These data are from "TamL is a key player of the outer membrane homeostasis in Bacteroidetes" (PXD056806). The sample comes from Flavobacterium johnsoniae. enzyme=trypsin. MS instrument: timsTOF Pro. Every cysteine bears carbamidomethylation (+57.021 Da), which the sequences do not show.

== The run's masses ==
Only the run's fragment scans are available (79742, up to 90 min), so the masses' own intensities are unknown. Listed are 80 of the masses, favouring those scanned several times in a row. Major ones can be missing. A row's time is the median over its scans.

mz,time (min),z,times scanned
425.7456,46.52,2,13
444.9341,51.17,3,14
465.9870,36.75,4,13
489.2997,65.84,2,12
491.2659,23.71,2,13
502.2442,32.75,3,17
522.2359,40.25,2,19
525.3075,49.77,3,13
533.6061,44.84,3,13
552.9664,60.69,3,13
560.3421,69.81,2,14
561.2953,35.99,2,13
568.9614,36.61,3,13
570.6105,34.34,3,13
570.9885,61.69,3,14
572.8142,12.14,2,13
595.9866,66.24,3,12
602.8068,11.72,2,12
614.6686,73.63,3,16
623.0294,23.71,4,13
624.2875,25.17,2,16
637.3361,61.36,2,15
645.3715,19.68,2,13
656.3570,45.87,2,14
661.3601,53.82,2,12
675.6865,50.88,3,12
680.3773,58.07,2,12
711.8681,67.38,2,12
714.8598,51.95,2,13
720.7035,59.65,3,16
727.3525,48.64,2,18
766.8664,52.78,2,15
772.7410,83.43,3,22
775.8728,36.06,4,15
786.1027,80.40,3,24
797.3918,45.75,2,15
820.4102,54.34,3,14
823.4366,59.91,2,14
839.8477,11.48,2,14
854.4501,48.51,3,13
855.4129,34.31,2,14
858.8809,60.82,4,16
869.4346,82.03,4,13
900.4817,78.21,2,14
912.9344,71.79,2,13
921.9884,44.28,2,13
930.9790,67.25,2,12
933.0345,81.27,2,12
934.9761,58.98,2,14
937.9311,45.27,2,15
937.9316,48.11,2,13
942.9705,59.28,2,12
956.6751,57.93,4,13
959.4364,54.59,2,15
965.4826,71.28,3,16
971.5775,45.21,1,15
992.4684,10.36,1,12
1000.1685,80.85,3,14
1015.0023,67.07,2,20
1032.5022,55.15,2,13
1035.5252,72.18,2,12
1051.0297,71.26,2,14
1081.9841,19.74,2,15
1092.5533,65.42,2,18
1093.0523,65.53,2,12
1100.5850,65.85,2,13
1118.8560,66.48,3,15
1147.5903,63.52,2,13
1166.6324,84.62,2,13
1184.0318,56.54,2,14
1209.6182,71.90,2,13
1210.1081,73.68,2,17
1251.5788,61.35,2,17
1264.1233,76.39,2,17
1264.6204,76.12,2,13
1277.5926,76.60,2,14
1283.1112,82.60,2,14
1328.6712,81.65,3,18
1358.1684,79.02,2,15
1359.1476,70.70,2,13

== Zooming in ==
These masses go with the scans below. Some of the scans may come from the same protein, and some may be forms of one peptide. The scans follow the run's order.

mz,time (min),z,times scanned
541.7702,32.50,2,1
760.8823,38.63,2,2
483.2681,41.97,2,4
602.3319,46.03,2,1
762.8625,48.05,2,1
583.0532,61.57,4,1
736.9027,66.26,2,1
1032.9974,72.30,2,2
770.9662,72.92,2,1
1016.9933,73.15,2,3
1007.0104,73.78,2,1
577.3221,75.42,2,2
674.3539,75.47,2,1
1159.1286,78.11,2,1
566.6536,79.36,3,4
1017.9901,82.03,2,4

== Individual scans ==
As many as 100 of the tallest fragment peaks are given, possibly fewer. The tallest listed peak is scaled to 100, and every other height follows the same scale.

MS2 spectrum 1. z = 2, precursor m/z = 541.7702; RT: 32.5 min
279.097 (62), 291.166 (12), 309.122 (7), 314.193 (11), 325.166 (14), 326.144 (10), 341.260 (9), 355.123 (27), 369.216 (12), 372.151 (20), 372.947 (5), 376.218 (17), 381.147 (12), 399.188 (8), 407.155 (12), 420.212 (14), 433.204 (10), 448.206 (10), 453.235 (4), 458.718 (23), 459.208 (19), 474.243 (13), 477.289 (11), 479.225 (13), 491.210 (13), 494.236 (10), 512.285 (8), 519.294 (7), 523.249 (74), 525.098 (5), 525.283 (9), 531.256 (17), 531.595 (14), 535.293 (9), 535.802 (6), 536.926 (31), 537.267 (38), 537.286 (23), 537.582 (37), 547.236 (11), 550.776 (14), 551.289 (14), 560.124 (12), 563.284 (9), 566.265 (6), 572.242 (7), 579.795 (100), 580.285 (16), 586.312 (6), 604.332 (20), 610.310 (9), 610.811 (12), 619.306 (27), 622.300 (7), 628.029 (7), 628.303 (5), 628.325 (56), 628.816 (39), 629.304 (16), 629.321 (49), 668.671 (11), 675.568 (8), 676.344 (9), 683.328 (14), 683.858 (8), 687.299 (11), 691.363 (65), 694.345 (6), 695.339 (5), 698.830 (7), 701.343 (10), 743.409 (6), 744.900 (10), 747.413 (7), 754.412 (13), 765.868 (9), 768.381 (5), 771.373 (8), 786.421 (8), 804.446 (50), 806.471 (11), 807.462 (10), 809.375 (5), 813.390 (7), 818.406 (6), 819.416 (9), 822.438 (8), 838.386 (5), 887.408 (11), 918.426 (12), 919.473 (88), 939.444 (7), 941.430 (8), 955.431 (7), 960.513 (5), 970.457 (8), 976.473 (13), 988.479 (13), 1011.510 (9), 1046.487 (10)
Assignment: YDISEVTQK (99%)
Matched peaks:
b2+ 279.10
y3+ 376.22
y5-H2O+ 586.31
y5+ 604.33
y6+ 691.36
y7+ 804.45
b8-H2O+ 918.43
y8+ 919.47

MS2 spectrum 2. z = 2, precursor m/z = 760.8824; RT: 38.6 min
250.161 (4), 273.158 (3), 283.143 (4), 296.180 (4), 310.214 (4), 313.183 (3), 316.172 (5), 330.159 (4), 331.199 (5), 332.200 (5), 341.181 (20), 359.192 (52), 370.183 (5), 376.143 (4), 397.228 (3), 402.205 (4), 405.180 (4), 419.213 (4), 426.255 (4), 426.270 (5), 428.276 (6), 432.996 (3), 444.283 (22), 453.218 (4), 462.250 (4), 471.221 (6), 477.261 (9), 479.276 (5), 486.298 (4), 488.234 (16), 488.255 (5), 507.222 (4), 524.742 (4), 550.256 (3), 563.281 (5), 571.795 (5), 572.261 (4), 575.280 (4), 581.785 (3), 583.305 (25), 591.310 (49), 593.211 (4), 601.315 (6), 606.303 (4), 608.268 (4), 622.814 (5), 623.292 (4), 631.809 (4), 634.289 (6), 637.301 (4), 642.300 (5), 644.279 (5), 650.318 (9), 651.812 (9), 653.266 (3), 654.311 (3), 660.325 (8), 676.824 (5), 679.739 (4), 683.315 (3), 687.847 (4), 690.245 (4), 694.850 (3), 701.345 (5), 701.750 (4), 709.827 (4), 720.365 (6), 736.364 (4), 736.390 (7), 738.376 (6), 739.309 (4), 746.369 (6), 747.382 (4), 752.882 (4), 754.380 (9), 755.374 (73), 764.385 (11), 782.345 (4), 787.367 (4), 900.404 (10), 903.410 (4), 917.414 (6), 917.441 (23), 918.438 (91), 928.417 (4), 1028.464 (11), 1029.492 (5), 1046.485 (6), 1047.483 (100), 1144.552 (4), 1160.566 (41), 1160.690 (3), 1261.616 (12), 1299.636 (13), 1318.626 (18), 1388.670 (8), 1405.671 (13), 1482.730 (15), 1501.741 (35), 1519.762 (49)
Assignment: no peptide assigned
Some peaks fit a peptide that may have been co-isolated: LSGTLEYYNTQTK, 2+, precursor 759.38. Ions: b4+ 359.19, y5+ 591.31, b6+ 601.32, b7+ 764.39, y7+ 917.44, y8+ 1046.49

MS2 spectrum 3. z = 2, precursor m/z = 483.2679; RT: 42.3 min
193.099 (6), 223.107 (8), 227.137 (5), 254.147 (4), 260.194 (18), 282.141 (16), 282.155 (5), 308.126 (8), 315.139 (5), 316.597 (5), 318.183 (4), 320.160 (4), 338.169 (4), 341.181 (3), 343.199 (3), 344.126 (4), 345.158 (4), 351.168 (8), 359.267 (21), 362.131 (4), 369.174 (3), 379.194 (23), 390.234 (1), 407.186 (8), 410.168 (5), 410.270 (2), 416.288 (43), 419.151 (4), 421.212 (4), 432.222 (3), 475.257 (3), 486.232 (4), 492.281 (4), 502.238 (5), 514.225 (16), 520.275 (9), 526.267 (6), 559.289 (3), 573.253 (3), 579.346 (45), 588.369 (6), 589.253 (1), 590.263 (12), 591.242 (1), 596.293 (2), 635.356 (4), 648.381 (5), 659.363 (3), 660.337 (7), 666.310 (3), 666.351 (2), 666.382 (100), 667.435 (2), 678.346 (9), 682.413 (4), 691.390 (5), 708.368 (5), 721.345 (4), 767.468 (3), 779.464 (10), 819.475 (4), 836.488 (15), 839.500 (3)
Assignment: EGISYGVIK (99%)
Matched peaks:
y2+ 260.19
b3-H2O+ 282.14
int(SYG) 308.13
int(YGV) 320.16
y3+ 359.27
b4-H2O+ 369.17
y7++ 390.23
y4+ 416.29
y5+ 579.35
b6-H2O+ 589.25
y6-H2O+ 648.38
y6+ 666.38
y7+ 779.46
y8-NH3+ 819.48
y8+ 836.49

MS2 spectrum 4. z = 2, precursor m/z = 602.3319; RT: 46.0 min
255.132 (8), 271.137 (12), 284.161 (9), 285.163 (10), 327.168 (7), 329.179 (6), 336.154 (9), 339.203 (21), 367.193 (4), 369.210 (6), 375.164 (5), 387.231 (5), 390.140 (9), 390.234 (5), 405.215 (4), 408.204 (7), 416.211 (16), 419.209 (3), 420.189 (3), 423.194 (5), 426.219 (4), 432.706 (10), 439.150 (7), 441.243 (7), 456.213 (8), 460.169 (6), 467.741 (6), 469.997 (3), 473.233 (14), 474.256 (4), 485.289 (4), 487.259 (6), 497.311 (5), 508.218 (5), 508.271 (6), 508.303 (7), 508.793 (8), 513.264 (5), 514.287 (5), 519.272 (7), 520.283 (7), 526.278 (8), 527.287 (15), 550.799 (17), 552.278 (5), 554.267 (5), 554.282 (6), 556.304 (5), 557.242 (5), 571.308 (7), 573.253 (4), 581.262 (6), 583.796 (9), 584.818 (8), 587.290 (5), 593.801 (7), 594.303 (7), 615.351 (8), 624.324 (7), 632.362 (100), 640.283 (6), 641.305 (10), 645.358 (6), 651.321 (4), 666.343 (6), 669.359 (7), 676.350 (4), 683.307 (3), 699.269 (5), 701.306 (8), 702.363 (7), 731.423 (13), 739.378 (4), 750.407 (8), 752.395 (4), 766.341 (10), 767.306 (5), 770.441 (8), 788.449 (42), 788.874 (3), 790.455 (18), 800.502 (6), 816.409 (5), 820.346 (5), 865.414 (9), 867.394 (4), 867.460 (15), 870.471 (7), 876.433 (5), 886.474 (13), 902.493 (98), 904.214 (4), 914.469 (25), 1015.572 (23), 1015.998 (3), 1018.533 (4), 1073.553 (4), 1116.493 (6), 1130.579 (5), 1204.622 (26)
Assignment: STINGVLETAAK (99%)
Matched peaks:
int(NGV) 271.14
b3-H2O+ 284.16
int(TIN) 329.18
y4+ 390.23
b4+ 416.21
b5-NH3+ 456.21
b5+ 473.23
y5+ 519.27
b6-H2O+ 554.28
y6+ 632.36
y7+ 731.42
y8-H2O+ 770.44
y8+ 788.45
y9+ 902.49
y10+ 1015.57

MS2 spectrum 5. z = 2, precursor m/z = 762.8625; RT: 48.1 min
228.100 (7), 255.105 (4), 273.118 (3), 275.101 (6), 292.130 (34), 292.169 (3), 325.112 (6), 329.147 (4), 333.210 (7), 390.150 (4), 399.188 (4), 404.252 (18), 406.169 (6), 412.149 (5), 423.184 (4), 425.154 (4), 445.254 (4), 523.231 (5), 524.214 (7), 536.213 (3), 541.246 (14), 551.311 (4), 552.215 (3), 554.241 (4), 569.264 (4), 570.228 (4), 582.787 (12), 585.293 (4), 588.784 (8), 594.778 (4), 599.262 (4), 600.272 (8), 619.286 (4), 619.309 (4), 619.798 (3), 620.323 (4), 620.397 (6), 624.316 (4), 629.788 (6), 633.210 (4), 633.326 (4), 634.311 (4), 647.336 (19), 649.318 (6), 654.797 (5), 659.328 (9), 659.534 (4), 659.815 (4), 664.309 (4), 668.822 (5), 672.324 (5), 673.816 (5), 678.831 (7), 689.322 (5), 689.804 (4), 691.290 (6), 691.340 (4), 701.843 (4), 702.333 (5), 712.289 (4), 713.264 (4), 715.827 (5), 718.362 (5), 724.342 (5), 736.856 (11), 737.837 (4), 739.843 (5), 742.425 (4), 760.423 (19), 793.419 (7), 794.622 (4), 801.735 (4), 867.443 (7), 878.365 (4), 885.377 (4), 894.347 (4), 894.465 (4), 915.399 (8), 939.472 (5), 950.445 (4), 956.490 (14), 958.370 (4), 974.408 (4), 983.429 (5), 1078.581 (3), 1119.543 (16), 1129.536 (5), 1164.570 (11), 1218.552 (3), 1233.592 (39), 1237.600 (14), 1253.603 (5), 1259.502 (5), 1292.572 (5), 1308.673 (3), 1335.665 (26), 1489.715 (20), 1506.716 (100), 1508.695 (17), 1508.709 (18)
Assignment: YQNYYQNFAVSK (99%)
Matched peaks:
b2-NH3+ 275.10
b2+ 292.13
y3+ 333.21
y4+ 404.25
b3+ 406.17
y5+ 551.31
b4-NH3+ 552.22
y11-H2O++ 672.32
y7+ 793.42
y8-NH3+ 939.47
y8+ 956.49
b7+ 974.41
y9+ 1119.54
y10+ 1233.59

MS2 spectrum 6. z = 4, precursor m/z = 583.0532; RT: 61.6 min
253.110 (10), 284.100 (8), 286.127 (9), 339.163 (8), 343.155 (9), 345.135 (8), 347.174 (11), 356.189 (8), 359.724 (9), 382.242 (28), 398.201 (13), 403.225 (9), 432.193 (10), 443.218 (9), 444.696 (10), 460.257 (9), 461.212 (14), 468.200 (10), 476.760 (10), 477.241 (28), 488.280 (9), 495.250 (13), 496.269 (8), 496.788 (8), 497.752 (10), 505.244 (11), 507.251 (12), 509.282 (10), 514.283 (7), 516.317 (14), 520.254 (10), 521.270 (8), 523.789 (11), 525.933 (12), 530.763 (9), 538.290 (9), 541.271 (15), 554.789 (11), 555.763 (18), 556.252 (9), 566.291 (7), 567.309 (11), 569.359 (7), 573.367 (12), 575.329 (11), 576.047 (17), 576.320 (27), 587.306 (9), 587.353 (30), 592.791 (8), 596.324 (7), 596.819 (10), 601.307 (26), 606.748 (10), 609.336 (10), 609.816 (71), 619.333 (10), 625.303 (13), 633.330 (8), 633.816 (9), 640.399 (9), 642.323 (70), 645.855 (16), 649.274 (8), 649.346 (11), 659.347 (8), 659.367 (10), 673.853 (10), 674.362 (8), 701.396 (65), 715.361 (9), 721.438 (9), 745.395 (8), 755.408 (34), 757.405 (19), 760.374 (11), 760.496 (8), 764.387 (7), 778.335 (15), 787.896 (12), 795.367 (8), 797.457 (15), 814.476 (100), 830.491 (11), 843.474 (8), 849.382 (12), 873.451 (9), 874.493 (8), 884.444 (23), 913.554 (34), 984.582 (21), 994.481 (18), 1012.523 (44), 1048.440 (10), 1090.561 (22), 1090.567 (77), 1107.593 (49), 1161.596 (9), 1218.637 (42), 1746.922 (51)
Assignment: HNIKPGVATGDQVQEIFNYAK (90%)
Matched peaks:
int(QVQ) 356.19
int(KPGV) 382.24
y4-H2O+ 477.24
b10++ 488.28
y4+ 495.25
y8-H2O++ 497.75
b12-NH3++ 601.31
b12++ 609.82
y5-NH3+ 625.30
y5+ 642.32
b13++ 659.35
y6+ 755.41
b15++ 787.90
y7+ 884.44
y8-H2O+ 994.48
y8+ 1012.52
b11+ 1090.56
b12+ 1218.64

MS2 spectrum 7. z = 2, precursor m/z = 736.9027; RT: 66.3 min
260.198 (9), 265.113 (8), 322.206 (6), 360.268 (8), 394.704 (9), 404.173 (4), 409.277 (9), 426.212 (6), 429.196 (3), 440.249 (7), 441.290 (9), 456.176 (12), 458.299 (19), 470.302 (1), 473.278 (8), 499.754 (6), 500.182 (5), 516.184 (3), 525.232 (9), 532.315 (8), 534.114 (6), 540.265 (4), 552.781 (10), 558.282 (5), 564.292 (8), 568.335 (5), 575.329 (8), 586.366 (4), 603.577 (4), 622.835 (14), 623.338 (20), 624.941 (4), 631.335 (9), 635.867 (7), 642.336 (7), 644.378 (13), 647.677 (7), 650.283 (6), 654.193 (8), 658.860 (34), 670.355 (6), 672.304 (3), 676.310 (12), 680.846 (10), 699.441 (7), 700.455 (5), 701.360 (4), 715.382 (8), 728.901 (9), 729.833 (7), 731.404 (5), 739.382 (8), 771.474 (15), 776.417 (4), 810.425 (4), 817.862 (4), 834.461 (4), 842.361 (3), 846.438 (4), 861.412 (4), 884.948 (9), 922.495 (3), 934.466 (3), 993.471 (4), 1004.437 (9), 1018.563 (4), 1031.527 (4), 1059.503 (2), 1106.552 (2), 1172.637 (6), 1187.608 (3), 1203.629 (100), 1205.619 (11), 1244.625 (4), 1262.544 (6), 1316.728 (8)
Assignment: GVLPDYELQPTIK (99%)
Matched peaks:
y2+ 260.20
int(LQPT) 440.25
y4+ 458.30
y11++ 658.86
y6+ 699.44
y10+ 1203.63
y11+ 1316.73

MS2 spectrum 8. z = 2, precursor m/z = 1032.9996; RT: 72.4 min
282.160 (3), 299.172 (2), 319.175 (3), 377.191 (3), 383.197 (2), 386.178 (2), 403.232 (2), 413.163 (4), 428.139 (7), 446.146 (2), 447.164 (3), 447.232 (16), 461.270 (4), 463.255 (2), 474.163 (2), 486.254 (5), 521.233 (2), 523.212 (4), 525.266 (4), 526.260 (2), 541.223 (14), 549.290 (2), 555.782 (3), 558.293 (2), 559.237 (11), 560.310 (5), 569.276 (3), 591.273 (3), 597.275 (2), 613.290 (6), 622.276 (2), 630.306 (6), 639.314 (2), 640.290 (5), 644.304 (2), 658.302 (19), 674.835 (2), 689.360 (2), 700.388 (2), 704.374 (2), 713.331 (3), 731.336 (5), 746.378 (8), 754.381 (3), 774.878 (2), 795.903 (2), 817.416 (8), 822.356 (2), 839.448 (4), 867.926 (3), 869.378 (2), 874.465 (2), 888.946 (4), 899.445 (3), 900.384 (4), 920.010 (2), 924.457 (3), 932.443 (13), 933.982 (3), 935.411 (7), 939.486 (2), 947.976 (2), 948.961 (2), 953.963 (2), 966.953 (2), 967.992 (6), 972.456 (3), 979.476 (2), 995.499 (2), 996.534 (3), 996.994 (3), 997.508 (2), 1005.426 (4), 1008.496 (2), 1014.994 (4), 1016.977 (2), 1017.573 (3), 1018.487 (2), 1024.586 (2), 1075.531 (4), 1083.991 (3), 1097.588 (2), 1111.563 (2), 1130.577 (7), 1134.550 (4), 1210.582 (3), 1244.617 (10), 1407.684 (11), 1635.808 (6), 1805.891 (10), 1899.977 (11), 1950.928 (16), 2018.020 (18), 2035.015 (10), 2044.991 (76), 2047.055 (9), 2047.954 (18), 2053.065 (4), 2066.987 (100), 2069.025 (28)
Assignment: DGN[Deamidated]GTIVYNVVDAGEIASNR (90%)
Matched peaks:
b5-H2O+ 428.14
b5+ 446.15
y4+ 447.23
b6-H2O+ 541.22
b6+ 559.24
y5+ 560.31
a7+ 630.31
b7-H2O+ 640.29
b7+ 658.30
y6+ 689.36
y7+ 746.38
y8+ 817.42
y9+ 932.44
b9+ 935.41
y11+ 1130.58
y12+ 1244.62
y13+ 1407.68

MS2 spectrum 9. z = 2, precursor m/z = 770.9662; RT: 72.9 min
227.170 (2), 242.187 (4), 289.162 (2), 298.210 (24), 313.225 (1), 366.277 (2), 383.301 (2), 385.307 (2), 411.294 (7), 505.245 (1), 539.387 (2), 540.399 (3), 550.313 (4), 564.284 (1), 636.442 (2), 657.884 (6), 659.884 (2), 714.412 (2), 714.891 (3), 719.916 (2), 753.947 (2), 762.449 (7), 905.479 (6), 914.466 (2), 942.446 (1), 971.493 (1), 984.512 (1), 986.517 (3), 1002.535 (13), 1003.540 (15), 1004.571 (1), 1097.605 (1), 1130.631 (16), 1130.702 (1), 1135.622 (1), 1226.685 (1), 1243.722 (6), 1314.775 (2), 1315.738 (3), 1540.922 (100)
Assignment: LIALKPLNEFINR (99%)
Matched peaks:
y2+ 289.16
b3+ 298.21
int(ALK) 313.23
a4+ 383.30
b4+ 411.29
b5+ 539.39
b6+ 636.44
y11++ 657.88
y12++ 714.41
prec-NH3++ 762.45
y7+ 905.48
y8-H2O+ 984.51
y8+ 1002.54
y8+ M+1 1003.54
y9+ 1130.63
y10-NH3+ 1226.69
y10+ 1243.72
y11+ 1314.78
prec+ 1540.92

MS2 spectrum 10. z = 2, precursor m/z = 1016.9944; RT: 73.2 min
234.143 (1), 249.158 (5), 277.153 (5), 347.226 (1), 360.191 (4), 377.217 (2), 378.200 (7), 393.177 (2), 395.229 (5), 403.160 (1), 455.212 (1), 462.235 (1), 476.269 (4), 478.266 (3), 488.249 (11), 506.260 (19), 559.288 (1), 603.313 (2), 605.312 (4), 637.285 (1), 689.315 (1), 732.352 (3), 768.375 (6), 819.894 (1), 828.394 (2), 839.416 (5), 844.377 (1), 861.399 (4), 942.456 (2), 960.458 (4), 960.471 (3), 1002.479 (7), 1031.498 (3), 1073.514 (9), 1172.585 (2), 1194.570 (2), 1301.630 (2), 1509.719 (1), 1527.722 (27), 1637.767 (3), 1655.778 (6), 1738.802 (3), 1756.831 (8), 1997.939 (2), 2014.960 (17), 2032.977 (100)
Assignment: LYTQPEEVAYAYEELSK (99%)
Matched peaks:
y2+ 234.14
a2+ 249.16
b2+ 277.15
y3+ 347.23
b3-H2O+ 360.19
b3+ 378.20
int(YTQ) 393.18
int(PEEV) 455.21
y4+ 476.27
a4+ 478.27
b4-H2O+ 488.25
b4+ 506.26
b5+ 603.31
y5+ 605.31
int(PEEVAY) 689.32
b6+ 732.35
y6+ 768.38
y14++ 828.39
y7+ 839.42
b7-NH3+ 844.38
b7+ 861.40
b8-H2O+ 942.46
y16++ 960.46
b8+ 960.47
y8+ 1002.48
b9+ 1031.50
y9+ 1073.51
y10+ 1172.59
b10+ 1194.57
y11+ 1301.63
y13-H2O+ 1509.72
y13+ 1527.72
y14-H2O+ 1637.77
y14+ 1655.78
y15-H2O+ 1738.80
y15+ 1756.83
prec+ 2032.98

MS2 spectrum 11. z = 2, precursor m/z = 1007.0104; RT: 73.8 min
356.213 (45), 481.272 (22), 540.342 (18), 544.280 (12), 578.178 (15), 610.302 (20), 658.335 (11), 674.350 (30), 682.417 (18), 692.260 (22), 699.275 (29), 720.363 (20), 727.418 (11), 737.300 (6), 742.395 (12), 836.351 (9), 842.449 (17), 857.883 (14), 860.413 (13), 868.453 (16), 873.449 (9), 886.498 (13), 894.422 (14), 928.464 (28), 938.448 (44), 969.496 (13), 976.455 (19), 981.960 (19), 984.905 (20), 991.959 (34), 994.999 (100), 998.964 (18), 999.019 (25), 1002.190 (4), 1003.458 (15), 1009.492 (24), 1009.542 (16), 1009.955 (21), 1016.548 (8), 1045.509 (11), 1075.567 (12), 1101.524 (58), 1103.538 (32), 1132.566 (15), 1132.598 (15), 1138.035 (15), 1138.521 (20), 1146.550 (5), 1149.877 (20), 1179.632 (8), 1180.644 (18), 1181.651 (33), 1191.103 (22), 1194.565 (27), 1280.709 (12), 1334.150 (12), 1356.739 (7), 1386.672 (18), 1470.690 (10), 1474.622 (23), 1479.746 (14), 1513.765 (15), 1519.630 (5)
Assignment: LIELASDGLYYTQEEIR (90%)
Matched peaks:
b3+ 356.21
b5+ 540.34
y5+ 674.35
b7+ 742.40
y7+ 938.45
b10+ 1075.57
y8+ 1101.52
y11+ 1386.67

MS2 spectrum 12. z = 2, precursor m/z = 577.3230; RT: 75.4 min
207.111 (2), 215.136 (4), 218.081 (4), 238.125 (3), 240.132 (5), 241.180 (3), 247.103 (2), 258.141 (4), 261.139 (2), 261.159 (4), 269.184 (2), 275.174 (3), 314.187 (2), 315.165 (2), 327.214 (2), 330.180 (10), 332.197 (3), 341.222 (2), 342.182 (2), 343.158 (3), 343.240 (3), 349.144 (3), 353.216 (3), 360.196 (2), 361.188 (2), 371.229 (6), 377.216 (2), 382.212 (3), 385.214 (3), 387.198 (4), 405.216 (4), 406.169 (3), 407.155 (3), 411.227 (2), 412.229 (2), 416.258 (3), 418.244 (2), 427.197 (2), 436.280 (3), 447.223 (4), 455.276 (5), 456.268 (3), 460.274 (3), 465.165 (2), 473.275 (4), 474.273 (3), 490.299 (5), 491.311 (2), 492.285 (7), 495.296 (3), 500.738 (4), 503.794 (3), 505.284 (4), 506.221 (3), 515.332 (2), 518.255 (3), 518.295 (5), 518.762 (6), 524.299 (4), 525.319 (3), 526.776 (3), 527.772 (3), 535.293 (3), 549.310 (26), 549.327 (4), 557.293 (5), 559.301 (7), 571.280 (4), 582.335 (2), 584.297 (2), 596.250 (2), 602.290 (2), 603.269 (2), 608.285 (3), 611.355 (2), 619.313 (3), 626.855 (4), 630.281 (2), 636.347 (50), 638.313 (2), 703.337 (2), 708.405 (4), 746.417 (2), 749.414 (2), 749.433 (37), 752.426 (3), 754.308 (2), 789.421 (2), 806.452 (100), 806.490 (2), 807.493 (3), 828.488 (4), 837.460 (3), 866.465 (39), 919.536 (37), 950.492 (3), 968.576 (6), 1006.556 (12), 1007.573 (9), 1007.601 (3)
Assignment: FSLGLSGGFLR (99%)
Matched peaks:
a2+ 207.11
int(FL) 261.16
int(GLSG) 315.17
b3-H2O+ 330.18
int(SLGL) 371.23
a4+ 377.22
b4-H2O+ 387.20
b4+ 405.22
y3-NH3+ 418.24
y9++ 460.27
y4+ 492.29
y10++ 503.79
b5+ 518.30
y5+ 549.31
y6-NH3+ 619.31
y6+ 636.35
y7+ 749.43
y8-NH3+ 789.42
y8+ 806.45
y9+ 919.54
y10+ 1006.56

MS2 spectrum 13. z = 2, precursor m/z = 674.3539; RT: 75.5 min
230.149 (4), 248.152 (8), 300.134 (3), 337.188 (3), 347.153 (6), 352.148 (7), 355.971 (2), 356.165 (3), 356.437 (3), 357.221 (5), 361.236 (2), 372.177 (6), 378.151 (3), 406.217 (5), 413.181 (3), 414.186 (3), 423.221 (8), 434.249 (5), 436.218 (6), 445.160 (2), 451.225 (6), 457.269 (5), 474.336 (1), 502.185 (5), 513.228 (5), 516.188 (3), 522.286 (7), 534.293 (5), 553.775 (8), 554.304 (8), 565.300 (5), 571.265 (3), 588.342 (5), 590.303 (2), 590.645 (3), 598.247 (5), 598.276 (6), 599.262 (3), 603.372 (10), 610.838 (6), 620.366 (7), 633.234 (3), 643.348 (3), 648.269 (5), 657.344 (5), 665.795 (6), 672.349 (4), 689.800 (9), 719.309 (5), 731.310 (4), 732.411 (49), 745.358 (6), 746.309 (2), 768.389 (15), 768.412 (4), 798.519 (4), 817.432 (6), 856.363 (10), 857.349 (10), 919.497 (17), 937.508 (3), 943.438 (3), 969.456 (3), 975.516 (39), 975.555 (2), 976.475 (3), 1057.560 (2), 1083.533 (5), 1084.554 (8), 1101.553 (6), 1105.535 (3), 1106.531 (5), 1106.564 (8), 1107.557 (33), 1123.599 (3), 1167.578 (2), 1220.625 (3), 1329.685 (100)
Assignment: QLMGWEEILTK (99%)
Matched peaks:
y2-H2O+ 230.15
b3-NH3+ 356.17
int(EEI) 372.18
b4-NH3+ 413.18
int(EILT) 457.27
y4+ 474.34
y9++ 553.78
b5-H2O+ 598.28
b5-NH3+ 599.26
y5+ 603.37
y6+ 732.41
b7-H2O+ 856.36
b7-NH3+ 857.35
b8-H2O+ 969.46
y8+ 975.52
b9-NH3+ 1083.53
y9+ 1106.56

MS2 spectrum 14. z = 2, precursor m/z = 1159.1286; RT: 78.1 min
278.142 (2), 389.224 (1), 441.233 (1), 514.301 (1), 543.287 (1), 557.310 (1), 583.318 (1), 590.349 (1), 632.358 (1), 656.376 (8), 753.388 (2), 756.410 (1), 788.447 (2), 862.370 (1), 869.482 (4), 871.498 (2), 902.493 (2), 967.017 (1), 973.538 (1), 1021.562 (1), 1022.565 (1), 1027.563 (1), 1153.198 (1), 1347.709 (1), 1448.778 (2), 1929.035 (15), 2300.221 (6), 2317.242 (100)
Compared with scan 4, this peptide measures about 1113.59 Da heavier. Shared peaks include scan 4's y6+, y8+ and y9+.
Assignment: GFALPAVNVTGSSTINGVLETAAK (90%)
Matched peaks:
b4+ 389.22
b6+ 557.31
y6+ 632.36
b7+ 656.38
b8-NH3+ 753.39
y8+ 788.45
b9+ 869.48
y9+ 902.49
y21++ 1021.56
b11+ 1027.56
y14+ 1347.71
y15+ 1448.78
y20+ 1929.04
prec+ 2317.24

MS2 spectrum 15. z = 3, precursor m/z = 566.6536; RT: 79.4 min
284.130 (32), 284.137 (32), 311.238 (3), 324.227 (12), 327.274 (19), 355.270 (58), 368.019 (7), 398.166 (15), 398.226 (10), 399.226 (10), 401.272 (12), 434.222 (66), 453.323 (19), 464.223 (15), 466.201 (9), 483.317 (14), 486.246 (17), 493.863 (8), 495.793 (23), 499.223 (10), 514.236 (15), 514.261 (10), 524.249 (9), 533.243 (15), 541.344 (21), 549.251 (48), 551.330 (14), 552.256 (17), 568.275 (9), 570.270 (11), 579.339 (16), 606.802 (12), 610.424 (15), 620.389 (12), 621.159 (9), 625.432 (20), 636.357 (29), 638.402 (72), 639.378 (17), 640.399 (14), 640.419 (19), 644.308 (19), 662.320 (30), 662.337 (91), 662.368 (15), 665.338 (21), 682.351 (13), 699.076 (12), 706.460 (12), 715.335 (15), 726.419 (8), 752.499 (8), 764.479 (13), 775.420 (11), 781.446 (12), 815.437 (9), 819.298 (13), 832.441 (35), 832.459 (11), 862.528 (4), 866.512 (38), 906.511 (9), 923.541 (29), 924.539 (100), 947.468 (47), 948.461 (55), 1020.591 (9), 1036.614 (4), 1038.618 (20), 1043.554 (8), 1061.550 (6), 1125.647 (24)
Assignment: KLLPWIDGLLDASEK (99%)
Matched peaks:
int(LLP) 324.23
a3+ 327.27
b3+ 355.27
int(IDGL) 399.23
y4+ 434.22
y5+ 549.25
b5-H2O+ 620.39
b5+ 638.40
y6+ 662.34
int(PWIDGL) 682.35
y7+ 775.42
y8+ 832.44
b7+ 866.51
b8-NH3+ 906.51
b8+ 923.54
y9+ 947.47
b9+ 1036.61

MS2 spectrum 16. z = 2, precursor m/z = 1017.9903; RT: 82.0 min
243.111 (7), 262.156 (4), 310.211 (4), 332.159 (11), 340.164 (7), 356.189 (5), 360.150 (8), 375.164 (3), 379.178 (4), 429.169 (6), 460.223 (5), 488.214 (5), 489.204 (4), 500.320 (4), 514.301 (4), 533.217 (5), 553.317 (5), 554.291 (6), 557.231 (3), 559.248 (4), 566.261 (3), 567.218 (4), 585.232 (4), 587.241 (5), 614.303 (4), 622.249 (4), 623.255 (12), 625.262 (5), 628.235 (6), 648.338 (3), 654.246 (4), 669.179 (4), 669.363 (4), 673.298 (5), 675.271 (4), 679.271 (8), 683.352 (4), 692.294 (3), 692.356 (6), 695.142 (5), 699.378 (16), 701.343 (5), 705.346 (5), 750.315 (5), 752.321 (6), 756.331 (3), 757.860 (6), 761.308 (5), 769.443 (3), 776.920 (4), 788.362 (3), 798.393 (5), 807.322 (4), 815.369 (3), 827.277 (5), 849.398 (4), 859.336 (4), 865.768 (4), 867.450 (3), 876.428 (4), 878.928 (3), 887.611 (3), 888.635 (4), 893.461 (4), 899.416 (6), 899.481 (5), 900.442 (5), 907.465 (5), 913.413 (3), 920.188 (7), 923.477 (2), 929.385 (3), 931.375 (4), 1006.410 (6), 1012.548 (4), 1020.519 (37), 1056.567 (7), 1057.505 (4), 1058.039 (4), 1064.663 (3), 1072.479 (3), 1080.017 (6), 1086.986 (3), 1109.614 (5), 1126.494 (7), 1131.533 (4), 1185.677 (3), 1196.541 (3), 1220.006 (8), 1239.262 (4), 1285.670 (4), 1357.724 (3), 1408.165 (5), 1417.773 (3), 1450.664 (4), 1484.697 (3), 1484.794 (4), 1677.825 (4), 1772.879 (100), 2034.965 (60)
Assignment: DFPDFGAGDTITVFYEIK (90%)
Matched peaks:
a3+ 332.16
b3+ 360.15
int(PDFGA) 488.21
b5+ 622.25
b6+ 679.27
y5+ 699.38
b7+ 750.32
b8+ 807.32
y7+ 899.48
y11+ 1285.67
y16+ 1772.88
prec+ 2034.97

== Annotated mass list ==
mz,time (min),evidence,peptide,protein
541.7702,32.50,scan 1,YDISEVTQK,TIGR02453 family protein (A5FNG1)
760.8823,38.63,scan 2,unassigned,-
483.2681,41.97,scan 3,EGISYGVIK,Fructose-bisphosphate aldolase (A0A1M6QUP5)
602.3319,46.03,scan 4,STINGVLETAAK,Fructose-bisphosphate aldolase (A0A1M6QUP5)
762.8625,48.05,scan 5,YQNYYQNFAVSK,Outer membrane protein beta-barrel domain-containing protein (A0A1M6QHY4)
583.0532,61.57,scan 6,HNIKPGVATGDQVQEIFNYAK,Fructose-bisphosphate aldolase (A0A1M6QUP5)
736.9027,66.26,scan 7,GVLPDYELQPTIK,Peptidase S41 (A5FD68)
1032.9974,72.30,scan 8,DGN[Deamidated]GTIVYNVVDAGEIASNR,Outer membrane protein beta-barrel domain-containing protein (A0A1M6QHY4)
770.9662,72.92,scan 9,LIALKPLNEFINR,TIGR02453 family protein (A5FNG1)
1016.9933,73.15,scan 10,LYTQPEEVAYAYEELSK,Fructose-bisphosphate aldolase (A0A1M6QUP5)
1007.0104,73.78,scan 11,LIELASDGLYYTQEEIR,Beta-N-acetylglucosaminidase-like protein Glycoside hydrolase family 20 (A5FB64)
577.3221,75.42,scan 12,FSLGLSGGFLR,Outer membrane protein beta-barrel domain-containing protein (A0A1M6QHY4)
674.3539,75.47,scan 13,QLMGWEEILTK,Beta-N-acetylglucosaminidase-like protein Glycoside hydrolase family 20 (A5FB64)
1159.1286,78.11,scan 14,GFALPAVNVTGSSTINGVLETAAK,Fructose-bisphosphate aldolase (A0A1M6QUP5)
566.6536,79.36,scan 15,KLLPWIDGLLDASEK,Fructose-bisphosphate aldolase (A0A1M6QUP5)
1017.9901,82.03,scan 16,DFPDFGAGDTITVFYEIK,rplS

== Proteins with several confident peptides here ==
- Scans 1 and 9: 2 peptides of TIGR02453 family protein (Fjoh_0215, A5FNG1). These scans cover residues 188-196 and 206-218 of its 225 residues.
- Scans 3, 4, 6, 10, 14 and 15: 6 peptides of Fructose-bisphosphate aldolase (SAMN05444388_101478, A0A1M6QUP5). These scans cover residues 3-23, 26-49, 111-125, 192-208 and 273-281 of its 355 residues.
- Scans 5, 8 and 12: 3 peptides of Outer membrane protein beta-barrel domain-containing protein (SAMN05444388_101630, A0A1M6QHY4). These scans cover residues 62-72 and 92-123 of its 235 residues.
- Scans 11 and 13: 2 peptides of Beta-N-acetylglucosaminidase-like protein Glycoside hydrolase family 20 (Fjoh_4556, A5FB64). These scans cover residues 214-230 and 378-388 of its 688 residues.